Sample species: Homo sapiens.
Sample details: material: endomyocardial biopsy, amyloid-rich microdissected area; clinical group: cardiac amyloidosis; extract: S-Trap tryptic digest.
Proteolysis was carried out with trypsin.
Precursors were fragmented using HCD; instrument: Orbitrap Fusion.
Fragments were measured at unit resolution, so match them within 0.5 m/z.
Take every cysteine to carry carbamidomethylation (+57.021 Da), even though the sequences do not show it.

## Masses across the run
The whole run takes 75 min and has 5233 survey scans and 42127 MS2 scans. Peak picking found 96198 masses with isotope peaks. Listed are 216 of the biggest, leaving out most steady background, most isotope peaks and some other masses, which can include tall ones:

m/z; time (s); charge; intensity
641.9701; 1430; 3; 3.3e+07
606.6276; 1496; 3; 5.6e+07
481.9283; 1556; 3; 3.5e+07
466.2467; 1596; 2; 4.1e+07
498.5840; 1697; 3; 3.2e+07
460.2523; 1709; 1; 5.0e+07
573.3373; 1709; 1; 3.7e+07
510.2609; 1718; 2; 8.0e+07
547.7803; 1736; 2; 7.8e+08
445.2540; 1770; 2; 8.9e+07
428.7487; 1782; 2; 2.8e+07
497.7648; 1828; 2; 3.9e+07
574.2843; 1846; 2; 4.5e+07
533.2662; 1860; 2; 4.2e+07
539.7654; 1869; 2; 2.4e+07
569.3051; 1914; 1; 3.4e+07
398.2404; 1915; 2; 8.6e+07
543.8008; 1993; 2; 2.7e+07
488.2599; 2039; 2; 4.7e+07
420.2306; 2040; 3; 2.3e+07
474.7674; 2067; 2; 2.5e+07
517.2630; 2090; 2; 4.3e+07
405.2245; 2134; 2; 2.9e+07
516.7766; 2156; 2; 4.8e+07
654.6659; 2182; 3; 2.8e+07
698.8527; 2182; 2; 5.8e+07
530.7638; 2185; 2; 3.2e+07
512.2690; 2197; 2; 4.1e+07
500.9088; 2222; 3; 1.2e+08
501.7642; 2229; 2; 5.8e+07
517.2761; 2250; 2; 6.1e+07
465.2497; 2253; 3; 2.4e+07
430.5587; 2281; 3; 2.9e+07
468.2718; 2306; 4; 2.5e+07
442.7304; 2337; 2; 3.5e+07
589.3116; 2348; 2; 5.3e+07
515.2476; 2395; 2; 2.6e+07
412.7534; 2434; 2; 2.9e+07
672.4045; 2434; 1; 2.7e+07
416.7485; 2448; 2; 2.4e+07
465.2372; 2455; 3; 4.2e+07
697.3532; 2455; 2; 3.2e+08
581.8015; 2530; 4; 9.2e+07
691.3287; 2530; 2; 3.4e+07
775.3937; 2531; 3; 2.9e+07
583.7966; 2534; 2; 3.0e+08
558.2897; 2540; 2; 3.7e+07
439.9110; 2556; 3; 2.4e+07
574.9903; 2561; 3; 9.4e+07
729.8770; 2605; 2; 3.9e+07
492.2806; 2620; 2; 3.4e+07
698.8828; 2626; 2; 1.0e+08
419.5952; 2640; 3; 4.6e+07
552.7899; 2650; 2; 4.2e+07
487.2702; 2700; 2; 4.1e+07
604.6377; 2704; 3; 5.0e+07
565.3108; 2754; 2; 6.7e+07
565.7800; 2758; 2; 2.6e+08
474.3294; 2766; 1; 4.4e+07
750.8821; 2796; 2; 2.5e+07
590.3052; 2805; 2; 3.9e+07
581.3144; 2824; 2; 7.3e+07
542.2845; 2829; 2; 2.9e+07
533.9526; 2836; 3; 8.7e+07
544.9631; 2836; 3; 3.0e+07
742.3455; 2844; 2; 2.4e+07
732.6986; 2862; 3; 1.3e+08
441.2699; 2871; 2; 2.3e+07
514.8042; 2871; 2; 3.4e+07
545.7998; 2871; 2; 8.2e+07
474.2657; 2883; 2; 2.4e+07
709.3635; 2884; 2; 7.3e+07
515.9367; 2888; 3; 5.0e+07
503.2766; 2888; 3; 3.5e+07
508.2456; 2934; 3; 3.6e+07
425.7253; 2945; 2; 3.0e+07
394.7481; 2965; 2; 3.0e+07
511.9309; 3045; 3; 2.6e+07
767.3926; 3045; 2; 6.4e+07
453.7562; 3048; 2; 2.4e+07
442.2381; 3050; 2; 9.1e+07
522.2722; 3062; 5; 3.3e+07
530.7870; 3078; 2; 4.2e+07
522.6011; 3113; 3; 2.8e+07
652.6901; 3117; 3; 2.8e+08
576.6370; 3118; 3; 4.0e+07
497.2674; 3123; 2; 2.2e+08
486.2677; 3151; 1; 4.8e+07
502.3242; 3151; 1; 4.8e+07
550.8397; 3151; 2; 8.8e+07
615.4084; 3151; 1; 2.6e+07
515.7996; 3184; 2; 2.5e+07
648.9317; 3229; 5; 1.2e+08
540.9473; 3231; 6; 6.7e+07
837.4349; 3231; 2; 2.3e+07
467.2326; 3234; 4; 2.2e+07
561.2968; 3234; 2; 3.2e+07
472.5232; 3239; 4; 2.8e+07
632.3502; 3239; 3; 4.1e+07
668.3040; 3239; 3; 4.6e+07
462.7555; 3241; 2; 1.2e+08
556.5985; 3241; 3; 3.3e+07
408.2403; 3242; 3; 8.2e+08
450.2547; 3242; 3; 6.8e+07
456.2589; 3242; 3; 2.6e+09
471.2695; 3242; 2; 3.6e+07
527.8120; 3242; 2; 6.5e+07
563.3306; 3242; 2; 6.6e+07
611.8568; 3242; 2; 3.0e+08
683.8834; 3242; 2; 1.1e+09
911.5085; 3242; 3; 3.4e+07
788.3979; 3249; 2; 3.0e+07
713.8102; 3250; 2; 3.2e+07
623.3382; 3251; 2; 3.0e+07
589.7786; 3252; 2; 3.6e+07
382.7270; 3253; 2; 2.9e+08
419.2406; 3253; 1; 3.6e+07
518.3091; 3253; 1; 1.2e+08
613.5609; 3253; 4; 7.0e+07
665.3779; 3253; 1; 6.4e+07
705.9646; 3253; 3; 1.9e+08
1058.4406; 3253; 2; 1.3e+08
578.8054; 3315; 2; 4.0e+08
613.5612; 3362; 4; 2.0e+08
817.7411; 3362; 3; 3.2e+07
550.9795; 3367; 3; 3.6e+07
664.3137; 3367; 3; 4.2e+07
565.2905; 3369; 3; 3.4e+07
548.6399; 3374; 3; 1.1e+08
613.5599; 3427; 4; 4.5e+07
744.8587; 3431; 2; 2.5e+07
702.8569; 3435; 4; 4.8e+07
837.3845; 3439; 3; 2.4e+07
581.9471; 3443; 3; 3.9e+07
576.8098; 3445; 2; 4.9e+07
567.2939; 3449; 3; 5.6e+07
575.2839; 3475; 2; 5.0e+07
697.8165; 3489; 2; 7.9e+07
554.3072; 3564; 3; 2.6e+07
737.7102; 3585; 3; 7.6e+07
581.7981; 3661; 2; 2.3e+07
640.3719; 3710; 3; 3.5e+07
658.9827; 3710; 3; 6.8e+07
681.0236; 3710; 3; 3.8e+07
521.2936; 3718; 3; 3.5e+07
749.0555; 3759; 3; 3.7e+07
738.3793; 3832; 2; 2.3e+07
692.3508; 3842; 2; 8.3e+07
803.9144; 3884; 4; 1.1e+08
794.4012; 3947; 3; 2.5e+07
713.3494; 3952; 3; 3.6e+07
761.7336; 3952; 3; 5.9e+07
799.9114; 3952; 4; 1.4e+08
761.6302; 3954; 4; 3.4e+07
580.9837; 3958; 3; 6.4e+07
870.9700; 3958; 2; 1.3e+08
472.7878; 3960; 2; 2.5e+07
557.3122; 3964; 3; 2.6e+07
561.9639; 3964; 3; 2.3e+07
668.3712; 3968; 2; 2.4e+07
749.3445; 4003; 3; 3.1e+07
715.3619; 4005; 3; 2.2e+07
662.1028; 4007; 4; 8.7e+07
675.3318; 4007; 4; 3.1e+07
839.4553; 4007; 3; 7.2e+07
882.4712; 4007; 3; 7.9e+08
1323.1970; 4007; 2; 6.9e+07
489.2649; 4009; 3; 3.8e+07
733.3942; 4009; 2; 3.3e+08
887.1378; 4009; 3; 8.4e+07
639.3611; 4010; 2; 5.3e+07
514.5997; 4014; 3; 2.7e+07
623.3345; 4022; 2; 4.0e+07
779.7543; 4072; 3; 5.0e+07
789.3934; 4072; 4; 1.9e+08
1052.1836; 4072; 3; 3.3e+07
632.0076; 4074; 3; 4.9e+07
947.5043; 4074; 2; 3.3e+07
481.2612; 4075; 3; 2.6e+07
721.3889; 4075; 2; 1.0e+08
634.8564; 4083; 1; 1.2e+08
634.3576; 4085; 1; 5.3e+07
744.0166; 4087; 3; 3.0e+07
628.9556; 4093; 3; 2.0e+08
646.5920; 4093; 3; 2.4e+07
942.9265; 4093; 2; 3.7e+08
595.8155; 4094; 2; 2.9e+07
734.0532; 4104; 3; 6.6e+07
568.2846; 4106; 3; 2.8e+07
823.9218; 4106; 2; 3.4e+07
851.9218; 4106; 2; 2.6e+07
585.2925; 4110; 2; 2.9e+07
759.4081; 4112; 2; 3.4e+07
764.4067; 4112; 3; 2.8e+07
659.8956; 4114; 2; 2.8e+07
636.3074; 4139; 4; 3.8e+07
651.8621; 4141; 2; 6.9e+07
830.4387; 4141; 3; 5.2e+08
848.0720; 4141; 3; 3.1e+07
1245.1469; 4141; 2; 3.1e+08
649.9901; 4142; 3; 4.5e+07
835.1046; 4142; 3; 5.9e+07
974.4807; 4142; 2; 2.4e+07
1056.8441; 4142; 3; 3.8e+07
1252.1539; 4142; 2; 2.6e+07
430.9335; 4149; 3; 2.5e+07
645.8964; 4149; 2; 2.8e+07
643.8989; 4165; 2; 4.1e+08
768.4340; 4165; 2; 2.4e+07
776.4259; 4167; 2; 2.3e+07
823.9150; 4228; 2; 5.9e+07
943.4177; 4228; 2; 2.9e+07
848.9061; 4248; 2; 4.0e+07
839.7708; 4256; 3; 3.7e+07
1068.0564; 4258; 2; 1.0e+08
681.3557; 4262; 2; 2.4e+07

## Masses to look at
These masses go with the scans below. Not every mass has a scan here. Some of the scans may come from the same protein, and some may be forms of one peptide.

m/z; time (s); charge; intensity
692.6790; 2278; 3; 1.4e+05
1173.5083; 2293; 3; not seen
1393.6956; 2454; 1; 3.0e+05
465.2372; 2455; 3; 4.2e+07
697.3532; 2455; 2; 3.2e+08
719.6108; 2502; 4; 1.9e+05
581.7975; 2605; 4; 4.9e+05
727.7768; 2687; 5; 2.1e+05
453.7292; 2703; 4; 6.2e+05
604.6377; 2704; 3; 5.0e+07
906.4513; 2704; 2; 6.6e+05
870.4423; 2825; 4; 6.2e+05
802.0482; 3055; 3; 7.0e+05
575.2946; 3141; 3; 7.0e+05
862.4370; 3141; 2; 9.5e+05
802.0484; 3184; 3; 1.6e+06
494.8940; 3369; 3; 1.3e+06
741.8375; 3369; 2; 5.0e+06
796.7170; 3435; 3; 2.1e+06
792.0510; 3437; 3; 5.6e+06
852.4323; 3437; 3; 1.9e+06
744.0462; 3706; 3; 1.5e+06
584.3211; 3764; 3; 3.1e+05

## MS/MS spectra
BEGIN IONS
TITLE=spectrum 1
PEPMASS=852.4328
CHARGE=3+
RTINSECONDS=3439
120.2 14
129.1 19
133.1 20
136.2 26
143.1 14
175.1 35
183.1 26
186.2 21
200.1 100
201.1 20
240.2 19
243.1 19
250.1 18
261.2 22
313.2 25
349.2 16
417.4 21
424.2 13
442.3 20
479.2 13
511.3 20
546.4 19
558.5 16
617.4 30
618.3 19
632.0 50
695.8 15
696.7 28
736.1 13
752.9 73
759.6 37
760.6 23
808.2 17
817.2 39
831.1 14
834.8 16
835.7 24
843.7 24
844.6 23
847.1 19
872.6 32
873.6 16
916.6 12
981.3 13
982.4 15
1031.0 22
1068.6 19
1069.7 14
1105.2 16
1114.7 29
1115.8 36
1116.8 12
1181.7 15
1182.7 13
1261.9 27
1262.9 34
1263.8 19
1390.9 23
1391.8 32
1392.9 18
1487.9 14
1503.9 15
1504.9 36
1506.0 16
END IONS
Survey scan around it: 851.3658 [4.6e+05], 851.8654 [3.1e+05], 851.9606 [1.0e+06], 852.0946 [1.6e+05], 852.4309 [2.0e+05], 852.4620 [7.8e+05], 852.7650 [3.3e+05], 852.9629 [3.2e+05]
Matched peaks: y3 261.2 | y4 424.2 | y5 511.3 | y8 2+ 442.3 | y10 1068.6 | y11 1181.7 | y15 2+ 817.2 | y17 2+ 916.6 | y18 2+ 981.3 | y19 2+ 1031.0 | b2 186.2 | b3 349.2 | b3 2+ 175.1 | b13 1487.9 | y1-H2O 129.1 | y3-H2O 243.1 | y12-H2O 2+ 632.0 | y14-H2O 2+ 759.6 | b4-NH3 479.2 | Imm-F 120.2 | Imm-Y 136.2 | y10 isotope 1069.7 | y11 isotope 1182.7
Peptide candidates:
1. QGYFVEAQPK[+14.0157]IVLGQEQDSYGGK	more likely than not
Source protein: Serum amyloid P-component (APCS, P02743), if the peptide is right

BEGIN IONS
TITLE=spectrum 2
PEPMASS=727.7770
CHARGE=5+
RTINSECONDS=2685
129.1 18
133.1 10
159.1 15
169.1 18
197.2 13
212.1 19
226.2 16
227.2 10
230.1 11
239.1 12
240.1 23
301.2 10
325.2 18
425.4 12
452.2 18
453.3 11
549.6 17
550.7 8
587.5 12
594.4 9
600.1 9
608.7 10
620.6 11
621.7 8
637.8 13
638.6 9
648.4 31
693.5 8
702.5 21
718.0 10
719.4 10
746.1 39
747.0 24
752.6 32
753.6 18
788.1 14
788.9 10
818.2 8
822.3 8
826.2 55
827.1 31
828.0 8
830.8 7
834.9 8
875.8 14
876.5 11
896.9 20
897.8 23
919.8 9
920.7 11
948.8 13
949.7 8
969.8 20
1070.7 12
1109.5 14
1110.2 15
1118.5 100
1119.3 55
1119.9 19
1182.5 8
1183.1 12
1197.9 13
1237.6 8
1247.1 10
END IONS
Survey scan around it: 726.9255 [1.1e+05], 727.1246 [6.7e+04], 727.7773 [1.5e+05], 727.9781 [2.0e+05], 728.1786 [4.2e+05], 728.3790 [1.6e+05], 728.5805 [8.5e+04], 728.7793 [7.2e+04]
Matched peaks: y10 2+ 587.5 | y11 2+ 637.8 | y12 2+ 702.5 | y14 2+ 826.2 | y17 2+ 969.8 | y20 2+ 1118.5 | y21 2+ 1182.5 | b2 159.1 | b3 230.1 | b4 301.2 | b8 752.6 | b9 2+ 425.4 | y12-H2O 2+ 693.5 | b3-H2O 212.1 | y20 3+ or y13 2+ 746.1 | b8 isotope 753.6
Peptide candidates:
1. ASAAPKPEPVPVQKPTVTSVCSETSQELAEGQRR	almost certain
Source protein: Isoform 6 of PDZ and LIM domain protein 5 (PDLIM5, Q96HC4-6) (or a close relative)

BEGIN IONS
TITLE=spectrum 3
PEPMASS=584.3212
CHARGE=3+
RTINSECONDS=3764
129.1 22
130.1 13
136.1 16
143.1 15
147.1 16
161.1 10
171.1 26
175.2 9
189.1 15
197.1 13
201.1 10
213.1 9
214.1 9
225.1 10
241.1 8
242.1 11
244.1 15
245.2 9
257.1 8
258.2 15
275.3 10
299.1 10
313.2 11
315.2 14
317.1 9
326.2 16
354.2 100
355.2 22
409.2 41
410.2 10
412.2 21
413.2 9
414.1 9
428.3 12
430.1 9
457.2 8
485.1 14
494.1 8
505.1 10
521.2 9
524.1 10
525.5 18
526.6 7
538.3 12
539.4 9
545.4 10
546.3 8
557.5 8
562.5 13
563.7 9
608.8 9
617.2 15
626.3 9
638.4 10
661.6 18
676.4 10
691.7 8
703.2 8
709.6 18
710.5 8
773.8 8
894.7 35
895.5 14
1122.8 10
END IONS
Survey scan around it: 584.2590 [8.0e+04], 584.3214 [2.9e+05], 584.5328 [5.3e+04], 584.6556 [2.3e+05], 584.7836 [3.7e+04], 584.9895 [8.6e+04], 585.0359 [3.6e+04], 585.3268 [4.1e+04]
Matched peaks: y1 147.1 | y2 275.3 | y3 412.2 | y4 525.5 | y5 638.4 | y6 709.6 | y8 894.7 | y10 1122.8 | y11 2+ 626.3 | b2 189.1 | b3 317.1 | b11 2+ 557.5 | y2-H2O 257.1 | y2-NH3 258.2 | b2-H2O 171.1 | a2 161.1 | b3-H2O or y8 3+ 299.1 | y12 2+ or b13-H2O 2+ 661.6 | y4 isotope 526.6 | y6 isotope 710.5 | y8 isotope 895.5
Peptide candidates:
1. STQLAQDIGQALLHQK	almost certain
Source protein: Xin actin-binding repeat-containing protein 1 (XIRP1, Q702N8)

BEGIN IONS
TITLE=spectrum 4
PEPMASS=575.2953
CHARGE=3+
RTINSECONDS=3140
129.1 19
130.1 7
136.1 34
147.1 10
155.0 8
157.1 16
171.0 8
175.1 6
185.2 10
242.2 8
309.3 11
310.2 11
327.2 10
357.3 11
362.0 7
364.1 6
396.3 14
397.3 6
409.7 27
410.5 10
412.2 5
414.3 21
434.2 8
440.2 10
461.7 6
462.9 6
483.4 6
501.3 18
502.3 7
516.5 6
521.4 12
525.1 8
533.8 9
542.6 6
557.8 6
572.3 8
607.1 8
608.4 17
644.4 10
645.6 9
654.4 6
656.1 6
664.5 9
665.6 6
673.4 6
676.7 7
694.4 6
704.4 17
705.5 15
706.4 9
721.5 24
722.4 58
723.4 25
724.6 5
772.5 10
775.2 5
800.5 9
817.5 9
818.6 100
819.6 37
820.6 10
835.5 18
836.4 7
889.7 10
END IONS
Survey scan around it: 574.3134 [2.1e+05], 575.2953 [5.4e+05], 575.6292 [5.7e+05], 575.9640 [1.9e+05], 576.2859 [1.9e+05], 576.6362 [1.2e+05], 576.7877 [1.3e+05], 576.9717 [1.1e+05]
Matched peaks: y1 147.1 | y3 357.3 | y4 414.3 | y5 501.3 | y6 664.5 | y7 721.5 | y8 818.6 | y9 889.7 | b2 185.2 | b4 396.3 | b6 608.4 | b7 722.4 | b8 835.5 | y5-H2O 483.4 | y8-H2O 800.5 | a2 157.1 | a7 694.4 | b7-H2O or y7-NH3 704.4 | Imm-Y 136.1 | b7 isotope 723.4 | y8 isotope 819.6 | b8 isotope 836.4
Peptide candidates:
1. SPPNPDNIAPGYSGPLK	almost certain
Source protein: Myozenin-2 (MYOZ2, Q9NPC6)

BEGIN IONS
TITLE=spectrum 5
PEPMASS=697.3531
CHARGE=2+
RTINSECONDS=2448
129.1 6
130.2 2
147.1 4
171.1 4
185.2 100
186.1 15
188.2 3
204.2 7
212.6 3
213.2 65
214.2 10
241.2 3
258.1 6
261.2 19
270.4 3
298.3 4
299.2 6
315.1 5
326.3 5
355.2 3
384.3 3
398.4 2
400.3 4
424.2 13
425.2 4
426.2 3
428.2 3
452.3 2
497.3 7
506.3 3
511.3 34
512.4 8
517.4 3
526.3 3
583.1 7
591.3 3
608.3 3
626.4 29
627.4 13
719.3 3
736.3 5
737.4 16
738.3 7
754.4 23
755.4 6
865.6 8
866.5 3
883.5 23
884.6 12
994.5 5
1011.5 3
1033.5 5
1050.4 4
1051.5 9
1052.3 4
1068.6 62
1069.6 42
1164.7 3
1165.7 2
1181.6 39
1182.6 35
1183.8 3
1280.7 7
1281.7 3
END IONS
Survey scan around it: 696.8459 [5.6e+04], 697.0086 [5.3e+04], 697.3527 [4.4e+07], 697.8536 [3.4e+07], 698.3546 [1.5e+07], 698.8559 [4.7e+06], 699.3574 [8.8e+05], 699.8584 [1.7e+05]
Matched peaks: y1 147.1 | y2 204.2 | y3 261.2 | y4 424.2 | y6 626.4 | y7 754.4 | y9 1011.5 | y9 2+ 506.3 | y10 1068.6 | y11 1181.6 | y11 2+ 591.3 | y12 1280.7 | b2 213.2 | b3 326.3 | y1-H2O 129.1 | y6-H2O 608.3 | y7-H2O 736.3 | y7-NH3 737.4 | y9-NH3 994.5 | y10-NH3 1051.5 | b8-H2O 865.6 | a2 185.2 | a3 298.3 | a4 355.2 | y5 or b5 511.3 | b8 or y8 883.5 | y4 isotope 425.2 | y6 isotope 627.4 | y7-NH3 isotope 738.3 | y7 isotope 755.4 | y10 isotope 1069.6 | y11 isotope 1182.6 | y12 isotope 1281.7
Peptide candidates:
1. IVLGQEQDSYGGK	almost certain
Source protein: Serum amyloid P-component (APCS, P02743)

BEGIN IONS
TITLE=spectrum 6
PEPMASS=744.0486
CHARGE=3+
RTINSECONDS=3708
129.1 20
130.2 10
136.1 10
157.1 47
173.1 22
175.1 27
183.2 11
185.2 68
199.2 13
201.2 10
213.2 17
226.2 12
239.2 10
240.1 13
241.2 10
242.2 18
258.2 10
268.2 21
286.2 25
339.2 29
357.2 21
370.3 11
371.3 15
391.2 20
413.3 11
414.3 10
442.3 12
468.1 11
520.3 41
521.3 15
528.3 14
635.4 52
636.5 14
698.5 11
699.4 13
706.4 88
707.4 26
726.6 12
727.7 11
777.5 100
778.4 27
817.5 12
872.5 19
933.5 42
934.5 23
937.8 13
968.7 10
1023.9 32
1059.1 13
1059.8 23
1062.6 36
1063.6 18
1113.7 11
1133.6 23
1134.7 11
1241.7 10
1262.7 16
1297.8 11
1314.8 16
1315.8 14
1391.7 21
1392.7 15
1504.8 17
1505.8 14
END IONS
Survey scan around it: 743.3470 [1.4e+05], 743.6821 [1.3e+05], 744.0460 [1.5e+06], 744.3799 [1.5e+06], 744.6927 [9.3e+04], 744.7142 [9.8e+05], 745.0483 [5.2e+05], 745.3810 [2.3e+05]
Matched peaks: y1 175.1 | y3 391.2 | y4 520.3 | y5 635.4 | y6 706.4 | y7 777.5 | y8 933.5 | y9 1062.6 | y10 1133.6 | y11 1262.7 | y12 1391.7 | y13 1504.8 | y16 2+ 937.8 | y18 2+ 1023.9 | y19 2+ 1059.1 | b2 185.2 | b4 357.2 | b7 726.6 | b9 968.7 | b12 1297.8 | b3-H2O 268.2 | b4-H2O 339.2 | a3 258.2 | a2 or y1-H2O 157.1 | b3 or y2-H2O 286.2 | y4 isotope 521.3 | y5 isotope 636.5 | y6 isotope 707.4 | y7 isotope 778.4 | y8 isotope 934.5 | y9 isotope 1063.6 | y10 isotope 1134.7 | y12 isotope 1392.7 | y13 isotope 1505.8
Peptide candidates:
1. LATALQKLEEAEK[+27.9949]AADESER	highly likely
Source protein: Tropomyosin alpha-1 chain (TPM1, P09493) (or a close relative)

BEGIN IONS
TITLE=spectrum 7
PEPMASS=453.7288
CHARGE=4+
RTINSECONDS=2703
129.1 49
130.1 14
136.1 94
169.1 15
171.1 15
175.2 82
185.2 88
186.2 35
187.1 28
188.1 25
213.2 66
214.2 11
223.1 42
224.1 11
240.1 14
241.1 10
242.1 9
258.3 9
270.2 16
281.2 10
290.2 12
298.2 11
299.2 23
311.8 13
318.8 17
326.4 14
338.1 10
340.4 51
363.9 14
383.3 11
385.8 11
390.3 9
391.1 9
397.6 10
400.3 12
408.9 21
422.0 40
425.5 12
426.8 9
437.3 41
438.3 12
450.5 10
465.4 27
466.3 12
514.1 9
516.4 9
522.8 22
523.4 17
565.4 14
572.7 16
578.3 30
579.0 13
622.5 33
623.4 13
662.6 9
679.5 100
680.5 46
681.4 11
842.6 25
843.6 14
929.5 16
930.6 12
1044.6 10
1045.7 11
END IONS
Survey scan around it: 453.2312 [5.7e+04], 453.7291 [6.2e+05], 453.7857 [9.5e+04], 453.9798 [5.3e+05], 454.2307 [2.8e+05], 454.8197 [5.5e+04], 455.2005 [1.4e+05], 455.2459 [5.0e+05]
Relative to scan 5, the neutral mass is about 418.19 Da heavier. Shared peaks include scan 5's b2 and b3. Shifted by that mass: scan 5's y1 to 565.4 (y4 here), y2 to 622.5 (y5 here), y3 to 679.5 (y6 here), y4 to 842.6 (y7 here), y6 to 1044.6 (y9 here).
Matched peaks: y1 175.2 | y2 290.2 | y3 437.3 | y4 565.4 | y5 622.5 | y6 679.5 | y6 2+ 340.4 | y7 842.6 | y7 2+ 422.0 | y8 929.5 | y8 2+ 465.4 | y9 1044.6 | y9 2+ 522.8 | b2 213.2 | b3 326.4 | b4 383.3 | a2 185.2 | Imm-Y 136.1 | y3 isotope 438.3 | y6 isotope 680.5 | y7 isotope 843.6 | y8 isotope 930.6
Peptide candidates:
1. IVLGQEQDSYGGKFDR	almost certain
Source protein: Serum amyloid P-component (APCS, P02743)

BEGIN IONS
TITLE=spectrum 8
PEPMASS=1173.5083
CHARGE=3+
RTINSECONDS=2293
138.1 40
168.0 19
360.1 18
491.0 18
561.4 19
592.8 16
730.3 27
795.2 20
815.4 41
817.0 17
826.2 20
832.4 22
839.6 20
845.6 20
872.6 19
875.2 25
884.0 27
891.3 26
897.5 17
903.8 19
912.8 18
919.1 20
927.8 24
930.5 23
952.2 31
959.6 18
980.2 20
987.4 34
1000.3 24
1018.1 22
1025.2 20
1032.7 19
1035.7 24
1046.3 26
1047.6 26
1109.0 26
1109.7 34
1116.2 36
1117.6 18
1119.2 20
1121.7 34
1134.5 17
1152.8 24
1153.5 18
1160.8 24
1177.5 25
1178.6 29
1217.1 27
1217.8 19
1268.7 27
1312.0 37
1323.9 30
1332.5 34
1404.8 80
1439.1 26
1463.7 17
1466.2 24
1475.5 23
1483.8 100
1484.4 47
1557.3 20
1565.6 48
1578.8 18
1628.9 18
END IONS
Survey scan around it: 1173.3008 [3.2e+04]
Matched peaks: y9 832.4 | y13 1177.5 | y17 1578.8 | y23 2+ 1109.7 | y24 2+ 1153.5 | y25 2+ 1217.8 | y27 2+ 1332.5 | y29 2+ 1404.8 | y31 2+ 1483.8 | y32 2+ 1565.6 | b18 2+ 884.0 | b19 2+ 927.8 | y9-NH3 815.4
Peptide candidates:
1. GGSTSYGTGSETESPRN[+0.9840]PSSAGSWNSGSSGPGSTGNR	about even
2. GGSTSYGTGSETESPRNPSSAGSWN[+0.9840]SGSSGPGSTGNR	less likely
The site of the modification is ambiguous.
Source protein: Fibrinogen alpha chain (FGA, P02671), if the peptide is right

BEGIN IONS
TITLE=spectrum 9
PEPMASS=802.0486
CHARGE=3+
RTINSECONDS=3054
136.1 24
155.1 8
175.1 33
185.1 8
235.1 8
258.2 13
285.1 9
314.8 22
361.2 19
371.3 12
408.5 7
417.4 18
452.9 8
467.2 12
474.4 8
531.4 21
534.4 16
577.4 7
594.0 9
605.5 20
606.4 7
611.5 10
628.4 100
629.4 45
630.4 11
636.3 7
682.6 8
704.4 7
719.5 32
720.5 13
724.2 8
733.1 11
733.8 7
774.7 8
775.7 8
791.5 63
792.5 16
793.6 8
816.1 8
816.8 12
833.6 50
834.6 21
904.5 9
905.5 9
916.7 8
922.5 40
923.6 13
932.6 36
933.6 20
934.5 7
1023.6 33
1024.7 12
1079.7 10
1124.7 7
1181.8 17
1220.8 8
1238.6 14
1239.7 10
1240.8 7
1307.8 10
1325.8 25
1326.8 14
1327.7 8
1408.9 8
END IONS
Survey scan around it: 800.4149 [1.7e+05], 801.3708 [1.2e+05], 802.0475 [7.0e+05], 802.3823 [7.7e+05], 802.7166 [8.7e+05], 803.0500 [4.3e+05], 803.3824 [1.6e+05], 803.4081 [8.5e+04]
Matched peaks: -
Peptide candidates: no peptide assigned

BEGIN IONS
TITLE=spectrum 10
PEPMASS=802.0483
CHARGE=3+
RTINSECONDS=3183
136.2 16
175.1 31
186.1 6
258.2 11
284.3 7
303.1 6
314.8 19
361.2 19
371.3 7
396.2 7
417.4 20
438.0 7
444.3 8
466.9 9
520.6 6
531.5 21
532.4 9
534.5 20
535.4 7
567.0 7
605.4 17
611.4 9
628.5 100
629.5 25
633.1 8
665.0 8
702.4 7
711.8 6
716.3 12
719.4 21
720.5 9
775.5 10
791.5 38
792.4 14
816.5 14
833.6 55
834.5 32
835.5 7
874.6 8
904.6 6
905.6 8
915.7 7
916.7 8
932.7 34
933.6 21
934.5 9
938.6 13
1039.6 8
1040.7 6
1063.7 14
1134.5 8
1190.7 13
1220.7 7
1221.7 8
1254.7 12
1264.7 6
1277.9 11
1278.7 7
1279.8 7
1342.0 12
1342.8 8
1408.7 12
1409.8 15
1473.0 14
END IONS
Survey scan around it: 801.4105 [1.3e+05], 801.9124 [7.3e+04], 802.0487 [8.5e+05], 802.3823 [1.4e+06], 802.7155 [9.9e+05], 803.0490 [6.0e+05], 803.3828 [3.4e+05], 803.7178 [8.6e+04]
Matched peaks: -
Peptide candidates: unknown

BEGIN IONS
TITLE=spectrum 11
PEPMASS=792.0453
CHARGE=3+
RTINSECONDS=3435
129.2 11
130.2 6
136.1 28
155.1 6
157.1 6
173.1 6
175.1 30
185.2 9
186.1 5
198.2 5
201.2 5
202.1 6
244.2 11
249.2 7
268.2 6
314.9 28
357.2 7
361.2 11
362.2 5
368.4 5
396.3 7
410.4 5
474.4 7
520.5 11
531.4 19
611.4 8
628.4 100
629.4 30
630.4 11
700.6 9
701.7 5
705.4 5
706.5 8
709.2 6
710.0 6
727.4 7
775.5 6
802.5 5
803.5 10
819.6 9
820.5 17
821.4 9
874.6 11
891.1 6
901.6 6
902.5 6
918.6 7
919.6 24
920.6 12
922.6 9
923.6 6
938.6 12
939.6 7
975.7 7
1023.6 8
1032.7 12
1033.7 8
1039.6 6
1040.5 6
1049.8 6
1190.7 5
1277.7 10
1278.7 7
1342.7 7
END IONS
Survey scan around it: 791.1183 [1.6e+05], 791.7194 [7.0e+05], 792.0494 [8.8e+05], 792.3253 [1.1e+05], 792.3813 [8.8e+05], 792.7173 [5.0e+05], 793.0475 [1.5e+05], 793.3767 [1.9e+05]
Matched peaks: y1 175.1 | y3 361.2 | y4 474.4 | y5 531.4 | y6 628.4 | y6 2+ 314.9 | y7 2+ 396.3 | y8 922.6 | y9 1023.6 | b2 244.2 | b3 357.2 | b4 520.5 | b6 705.4 | b7 819.6 | b7 2+ 410.4 | b8 918.6 | b9 1049.8 | b7-NH3 802.5 | b8-NH3 901.6 | b9-NH3 1032.7 | Imm-Y 136.1 | y6 isotope 629.4 | y8 isotope 923.6 | b9-NH3 isotope 1033.7
Peptide candidates:
1. KDLYANNVMSGGTTMYPGIADR	almost certain
Source protein: Actin, alpha skeletal muscle (ACTA1, P68133)

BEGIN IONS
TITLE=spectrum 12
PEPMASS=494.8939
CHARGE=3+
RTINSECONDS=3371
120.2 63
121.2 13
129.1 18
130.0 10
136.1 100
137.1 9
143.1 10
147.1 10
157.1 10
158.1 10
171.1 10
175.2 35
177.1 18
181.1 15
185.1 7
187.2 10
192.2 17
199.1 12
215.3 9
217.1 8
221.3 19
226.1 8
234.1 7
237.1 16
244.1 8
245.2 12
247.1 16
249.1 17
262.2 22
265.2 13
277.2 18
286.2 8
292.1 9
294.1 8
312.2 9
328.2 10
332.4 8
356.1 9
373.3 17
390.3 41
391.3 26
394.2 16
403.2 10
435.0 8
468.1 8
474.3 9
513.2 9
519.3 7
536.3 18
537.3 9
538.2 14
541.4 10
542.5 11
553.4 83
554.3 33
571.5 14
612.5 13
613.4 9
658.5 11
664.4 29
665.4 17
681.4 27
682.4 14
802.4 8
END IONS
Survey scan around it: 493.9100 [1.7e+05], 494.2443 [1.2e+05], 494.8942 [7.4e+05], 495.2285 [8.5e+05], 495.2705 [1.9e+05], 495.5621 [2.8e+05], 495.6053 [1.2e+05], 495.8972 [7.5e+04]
Matched peaks: y1 175.2 | y2 262.2 | y3 390.3 | y4 553.4 | y5 681.4 | b2 265.2 | b4 541.4 | b5 2+ 328.2 | b6 802.4 | y2-NH3 245.2 | y5-H2O 2+ 332.4 | b2-H2O 247.1 | b3-H2O 394.2 | a2 237.1 | y8 2+ or y4-NH3 536.3 | Imm-F 120.2 | Imm-Y 136.1 | y4 isotope 554.3 | y5 isotope 682.4
Peptide candidates:
1. YTFENFQYQSR	almost certain
Source protein: Myozenin-2 (MYOZ2, Q9NPC6)

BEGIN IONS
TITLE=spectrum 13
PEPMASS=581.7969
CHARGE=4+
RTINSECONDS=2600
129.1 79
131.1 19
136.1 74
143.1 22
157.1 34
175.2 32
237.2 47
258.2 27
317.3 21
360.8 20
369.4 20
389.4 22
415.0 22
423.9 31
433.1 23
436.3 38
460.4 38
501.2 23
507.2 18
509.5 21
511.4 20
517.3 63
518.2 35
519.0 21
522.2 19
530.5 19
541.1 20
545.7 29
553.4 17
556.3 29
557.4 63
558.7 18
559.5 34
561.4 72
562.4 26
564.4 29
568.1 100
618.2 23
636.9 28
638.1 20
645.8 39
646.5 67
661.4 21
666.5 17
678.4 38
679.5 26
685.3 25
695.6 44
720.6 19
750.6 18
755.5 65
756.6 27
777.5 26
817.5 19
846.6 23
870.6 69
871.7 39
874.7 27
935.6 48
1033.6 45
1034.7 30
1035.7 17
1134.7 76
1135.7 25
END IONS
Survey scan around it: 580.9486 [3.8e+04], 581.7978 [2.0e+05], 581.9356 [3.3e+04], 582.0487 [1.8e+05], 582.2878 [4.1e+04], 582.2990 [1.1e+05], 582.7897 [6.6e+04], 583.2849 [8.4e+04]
Matched peaks: y1 175.2 | y14 3+ 460.4 | y16 3+ 517.3 | b5 561.4 | b8 846.6 | b8 2+ 423.9 | y1-H2O 157.1 | a3 317.3 | y13 2+ or b13 2+ 645.8 | b5 isotope 562.4
Peptide candidates:
1. SRTESITATSPASMVGGKPGSFR	about even
2. M[+15.9949]TATLAAAADIATMVSGSSGLAAAR	less likely
The fragments do not clearly separate these candidates.
Source protein: Insulin receptor substrate 1 (IRS1, P35568), if the peptide is right

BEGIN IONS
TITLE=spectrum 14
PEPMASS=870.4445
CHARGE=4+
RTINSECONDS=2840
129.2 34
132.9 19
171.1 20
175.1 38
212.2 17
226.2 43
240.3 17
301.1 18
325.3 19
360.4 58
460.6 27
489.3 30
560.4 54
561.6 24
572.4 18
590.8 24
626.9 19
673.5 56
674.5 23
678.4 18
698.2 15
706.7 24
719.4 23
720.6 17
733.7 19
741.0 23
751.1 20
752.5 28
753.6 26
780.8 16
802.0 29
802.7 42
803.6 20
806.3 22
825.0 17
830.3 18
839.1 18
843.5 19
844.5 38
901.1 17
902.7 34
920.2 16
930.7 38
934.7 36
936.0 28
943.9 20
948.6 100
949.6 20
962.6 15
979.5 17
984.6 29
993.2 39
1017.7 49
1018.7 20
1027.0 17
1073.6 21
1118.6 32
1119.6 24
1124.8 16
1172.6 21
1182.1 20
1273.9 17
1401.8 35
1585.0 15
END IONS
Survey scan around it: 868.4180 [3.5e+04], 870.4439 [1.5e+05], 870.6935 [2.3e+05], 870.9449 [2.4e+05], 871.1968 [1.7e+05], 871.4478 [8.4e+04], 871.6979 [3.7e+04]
Matched peaks: y1 175.1 | y3 360.4 | y4 489.3 | y5 560.4 | y6 673.5 | y7 802.7 | y8 930.7 | y9 1017.7 | y10 1118.6 | b4 301.1 | b8 752.5 | b10 948.6 | b19 2+ 943.9 | b20 2+ 993.2 | b3-H2O 212.2 | b19-H2O 2+ 934.7 | y6 isotope 674.5 | y7 isotope 803.6 | b10 isotope 949.6 | y9 isotope 1018.7 | y10 isotope 1119.6
Peptide candidates:
1. ASAAPKPEPVPVQKPTVTSVCSETSQELAEGQR	highly likely
Source protein: Isoform 6 of PDZ and LIM domain protein 5 (PDLIM5, Q96HC4-6) (or a close relative)

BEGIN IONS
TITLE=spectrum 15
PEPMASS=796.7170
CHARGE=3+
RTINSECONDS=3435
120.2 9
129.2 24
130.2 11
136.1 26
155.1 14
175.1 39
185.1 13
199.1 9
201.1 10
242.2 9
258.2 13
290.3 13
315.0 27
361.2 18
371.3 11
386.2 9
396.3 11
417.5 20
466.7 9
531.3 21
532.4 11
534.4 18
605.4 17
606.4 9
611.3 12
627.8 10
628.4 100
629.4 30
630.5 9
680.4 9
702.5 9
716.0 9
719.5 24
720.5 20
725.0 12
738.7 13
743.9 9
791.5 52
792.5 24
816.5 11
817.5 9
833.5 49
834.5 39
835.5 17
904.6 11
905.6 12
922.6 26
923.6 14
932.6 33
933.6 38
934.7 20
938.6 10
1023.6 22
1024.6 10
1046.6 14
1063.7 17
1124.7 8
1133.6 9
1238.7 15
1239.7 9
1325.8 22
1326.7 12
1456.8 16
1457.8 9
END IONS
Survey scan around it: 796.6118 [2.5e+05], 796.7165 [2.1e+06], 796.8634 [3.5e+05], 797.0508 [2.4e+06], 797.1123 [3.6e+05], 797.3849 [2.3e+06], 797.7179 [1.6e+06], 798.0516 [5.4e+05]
Matched peaks: -
Peptide candidates: unknown

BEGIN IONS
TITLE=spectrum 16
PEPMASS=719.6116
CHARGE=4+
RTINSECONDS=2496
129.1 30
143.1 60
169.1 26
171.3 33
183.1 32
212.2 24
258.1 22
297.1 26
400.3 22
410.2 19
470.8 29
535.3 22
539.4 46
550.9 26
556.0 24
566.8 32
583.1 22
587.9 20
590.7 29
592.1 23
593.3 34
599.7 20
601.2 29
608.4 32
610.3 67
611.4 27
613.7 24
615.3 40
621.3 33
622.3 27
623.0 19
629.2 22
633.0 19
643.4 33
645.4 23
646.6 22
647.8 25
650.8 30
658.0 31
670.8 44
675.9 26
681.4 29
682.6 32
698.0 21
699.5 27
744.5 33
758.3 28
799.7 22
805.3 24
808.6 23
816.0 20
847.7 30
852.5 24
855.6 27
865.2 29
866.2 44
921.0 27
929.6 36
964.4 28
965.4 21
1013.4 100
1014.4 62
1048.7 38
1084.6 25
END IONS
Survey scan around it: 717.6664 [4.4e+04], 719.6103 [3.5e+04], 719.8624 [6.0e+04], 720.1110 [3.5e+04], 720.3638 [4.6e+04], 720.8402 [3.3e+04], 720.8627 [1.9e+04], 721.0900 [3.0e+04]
Matched peaks: y6 643.4 | y7 758.3 | y13 2+ 744.5 | y14 2+ 808.6 | y14 3+ 539.4 | y15 2+ 865.2 | y17 2+ 964.4 | y18 2+ 1013.4 | y18 3+ 675.9 | y19 2+ 1048.7 | y19 3+ 699.5 | b2 171.3 | y1-H2O 129.1 | y2-NH3 258.1 | a2 143.1 | a8 681.4
Peptide candidates:
1. AVPLAGEAAAPAQLQNTEKQEDSHSGQK	highly likely
Source protein: Xin actin-binding repeat-containing protein 1 (XIRP1, Q702N8)

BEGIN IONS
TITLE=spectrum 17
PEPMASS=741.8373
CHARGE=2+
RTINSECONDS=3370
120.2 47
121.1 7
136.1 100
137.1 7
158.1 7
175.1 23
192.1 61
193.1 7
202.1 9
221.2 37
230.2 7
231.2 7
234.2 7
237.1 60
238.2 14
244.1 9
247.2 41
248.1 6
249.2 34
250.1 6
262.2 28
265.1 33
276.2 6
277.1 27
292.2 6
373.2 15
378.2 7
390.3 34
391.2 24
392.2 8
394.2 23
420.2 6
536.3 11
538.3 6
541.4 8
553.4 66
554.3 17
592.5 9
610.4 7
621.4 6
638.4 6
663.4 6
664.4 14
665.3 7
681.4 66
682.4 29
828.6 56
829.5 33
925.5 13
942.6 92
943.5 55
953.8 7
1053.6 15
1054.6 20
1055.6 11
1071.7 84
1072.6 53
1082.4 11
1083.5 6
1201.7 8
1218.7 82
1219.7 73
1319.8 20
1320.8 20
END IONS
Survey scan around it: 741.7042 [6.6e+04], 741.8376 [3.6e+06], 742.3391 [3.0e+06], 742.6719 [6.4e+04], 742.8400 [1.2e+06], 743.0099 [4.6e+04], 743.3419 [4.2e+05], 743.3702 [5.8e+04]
The same neutral mass as scan 12, in a different charge state and at about the same time. The peaks in common include that scan's b2, b4, y1, y2, y3, y4 and y5.
Matched peaks: y1 175.1 | y2 262.2 | y3 390.3 | y4 553.4 | y5 681.4 | y6 828.6 | y7 942.6 | y8 1071.7 | y9 1218.7 | y10 1319.8 | b2 265.1 | b4 541.4 | y1-NH3 158.1 | y2-H2O 244.1 | y3-NH3 373.2 | y5-H2O 663.4 | y5-NH3 664.4 | y7-NH3 925.5 | y8-H2O 1053.6 | y8-NH3 1054.6 | y9-NH3 1201.7 | b2-H2O 247.2 | b3-H2O 394.2 | b5-NH3 638.4 | a2 237.1 | y4-NH3 or y8 2+ 536.3 | Imm-F 120.2 | y4 isotope 554.3 | y5-NH3 isotope 665.3 | y5 isotope 682.4 | y6 isotope 829.5 | y7 isotope 943.5 | y8-NH3 isotope 1055.6 | y8 isotope 1072.6 | y9 isotope 1219.7 | y10 isotope 1320.8
Peptide candidates:
1. YTFENFQYQSR	almost certain
Source protein: Myozenin-2 (MYOZ2, Q9NPC6)

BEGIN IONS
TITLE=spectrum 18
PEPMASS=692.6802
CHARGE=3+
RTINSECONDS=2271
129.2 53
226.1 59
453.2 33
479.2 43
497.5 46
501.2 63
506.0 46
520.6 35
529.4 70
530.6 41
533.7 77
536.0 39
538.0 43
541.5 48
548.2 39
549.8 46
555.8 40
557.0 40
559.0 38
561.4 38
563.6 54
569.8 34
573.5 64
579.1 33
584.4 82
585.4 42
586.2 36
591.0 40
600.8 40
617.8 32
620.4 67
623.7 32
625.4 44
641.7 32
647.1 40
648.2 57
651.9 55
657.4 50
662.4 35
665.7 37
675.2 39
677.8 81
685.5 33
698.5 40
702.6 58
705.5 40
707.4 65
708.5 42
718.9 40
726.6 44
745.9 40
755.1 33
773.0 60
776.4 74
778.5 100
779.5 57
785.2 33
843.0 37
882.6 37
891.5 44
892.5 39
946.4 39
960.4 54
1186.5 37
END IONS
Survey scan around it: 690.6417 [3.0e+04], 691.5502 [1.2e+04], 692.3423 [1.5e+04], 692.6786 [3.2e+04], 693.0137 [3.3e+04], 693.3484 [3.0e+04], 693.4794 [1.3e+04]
Matched peaks: y6 620.4 | y7 707.4 | y8 778.5 | y9 891.5 | y11 2+ 559.0 | b7 776.4 | b9 960.4 | b10 2+ 529.4 | b13 2+ 685.5
Peptide candidates:
1. KTSN[+0.9840]SQEPSPQLASSVASTR	more likely than not
2. KTSNSQ[+0.9840]EPSPQLASSVASTR	less likely
The site of the modification is ambiguous.
Source protein: Isoform 6 of PDZ and LIM domain protein 5 (PDLIM5, Q96HC4-6)

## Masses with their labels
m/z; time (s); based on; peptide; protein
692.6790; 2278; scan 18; KTSN[+0.9840]SQEPSPQLASSVASTR (site uncertain); PDLIM5
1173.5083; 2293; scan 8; GGSTSYGTGSETESPRN[+0.9840]PSSAGSWNSGSSGPGSTGNR (only a guess); FGA, if the peptide is right
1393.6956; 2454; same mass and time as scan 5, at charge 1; IVLGQEQDSYGGK; APCS
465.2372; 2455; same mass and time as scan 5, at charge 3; IVLGQEQDSYGGK; APCS
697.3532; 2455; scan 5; IVLGQEQDSYGGK; APCS
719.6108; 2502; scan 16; AVPLAGEAAAPAQLQNTEKQEDSHSGQK; XIRP1
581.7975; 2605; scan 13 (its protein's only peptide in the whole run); SRTESITATSPASMVGGKPGSFR (uncertain); IRS1, if the peptide is right (rests on one peptide)
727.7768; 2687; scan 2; ASAAPKPEPVPVQKPTVTSVCSETSQELAEGQRR; PDLIM5 (or a close relative)
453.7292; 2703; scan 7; IVLGQEQDSYGGKFDR; APCS
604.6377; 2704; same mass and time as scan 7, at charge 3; IVLGQEQDSYGGKFDR; APCS
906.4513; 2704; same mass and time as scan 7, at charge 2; IVLGQEQDSYGGKFDR; APCS
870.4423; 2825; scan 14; ASAAPKPEPVPVQKPTVTSVCSETSQELAEGQR; PDLIM5 (or a close relative)
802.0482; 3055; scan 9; unknown; -
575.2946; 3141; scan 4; SPPNPDNIAPGYSGPLK; MYOZ2
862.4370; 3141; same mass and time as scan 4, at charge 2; SPPNPDNIAPGYSGPLK; MYOZ2
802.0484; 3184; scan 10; unknown; -
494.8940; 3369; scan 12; YTFENFQYQSR; MYOZ2
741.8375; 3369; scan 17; YTFENFQYQSR; MYOZ2
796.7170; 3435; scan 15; unknown; -
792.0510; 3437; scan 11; KDLYANNVMSGGTTMYPGIADR; ACTA1
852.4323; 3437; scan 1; QGYFVEAQPK[+14.0157]IVLGQEQDSYGGK (uncertain); APCS, if the peptide is right
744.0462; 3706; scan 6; LATALQKLEEAEK[+27.9949]AADESER; TPM1 (or a close relative)
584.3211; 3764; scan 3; STQLAQDIGQALLHQK; XIRP1

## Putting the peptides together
- Scans 2, 14 and 18: 3 peptides of Isoform 6 of PDZ and LIM domain protein 5 (PDLIM5, Q96HC4-6). These scans cover residues 84-117 and 334-353 of its 625 residues. 2 of the peptides could also come from a close relative.
- Scans 3 and 16: 2 peptides of Xin actin-binding repeat-containing protein 1 (XIRP1, Q702N8). These scans cover residues 1001-1028 and 1698-1713 of its 1843 residues.
- Scans 4, 12 and 17: 2 peptides of Myozenin-2 (MYOZ2, Q9NPC6). These scans cover residues 68-78 and 116-132 of its 264 residues.
- Scans 5 and 7: 2 peptides of Serum amyloid P-component (APCS, P02743). These scans cover residues 150-165 of its 223 residues. Scan 1 may belong here too.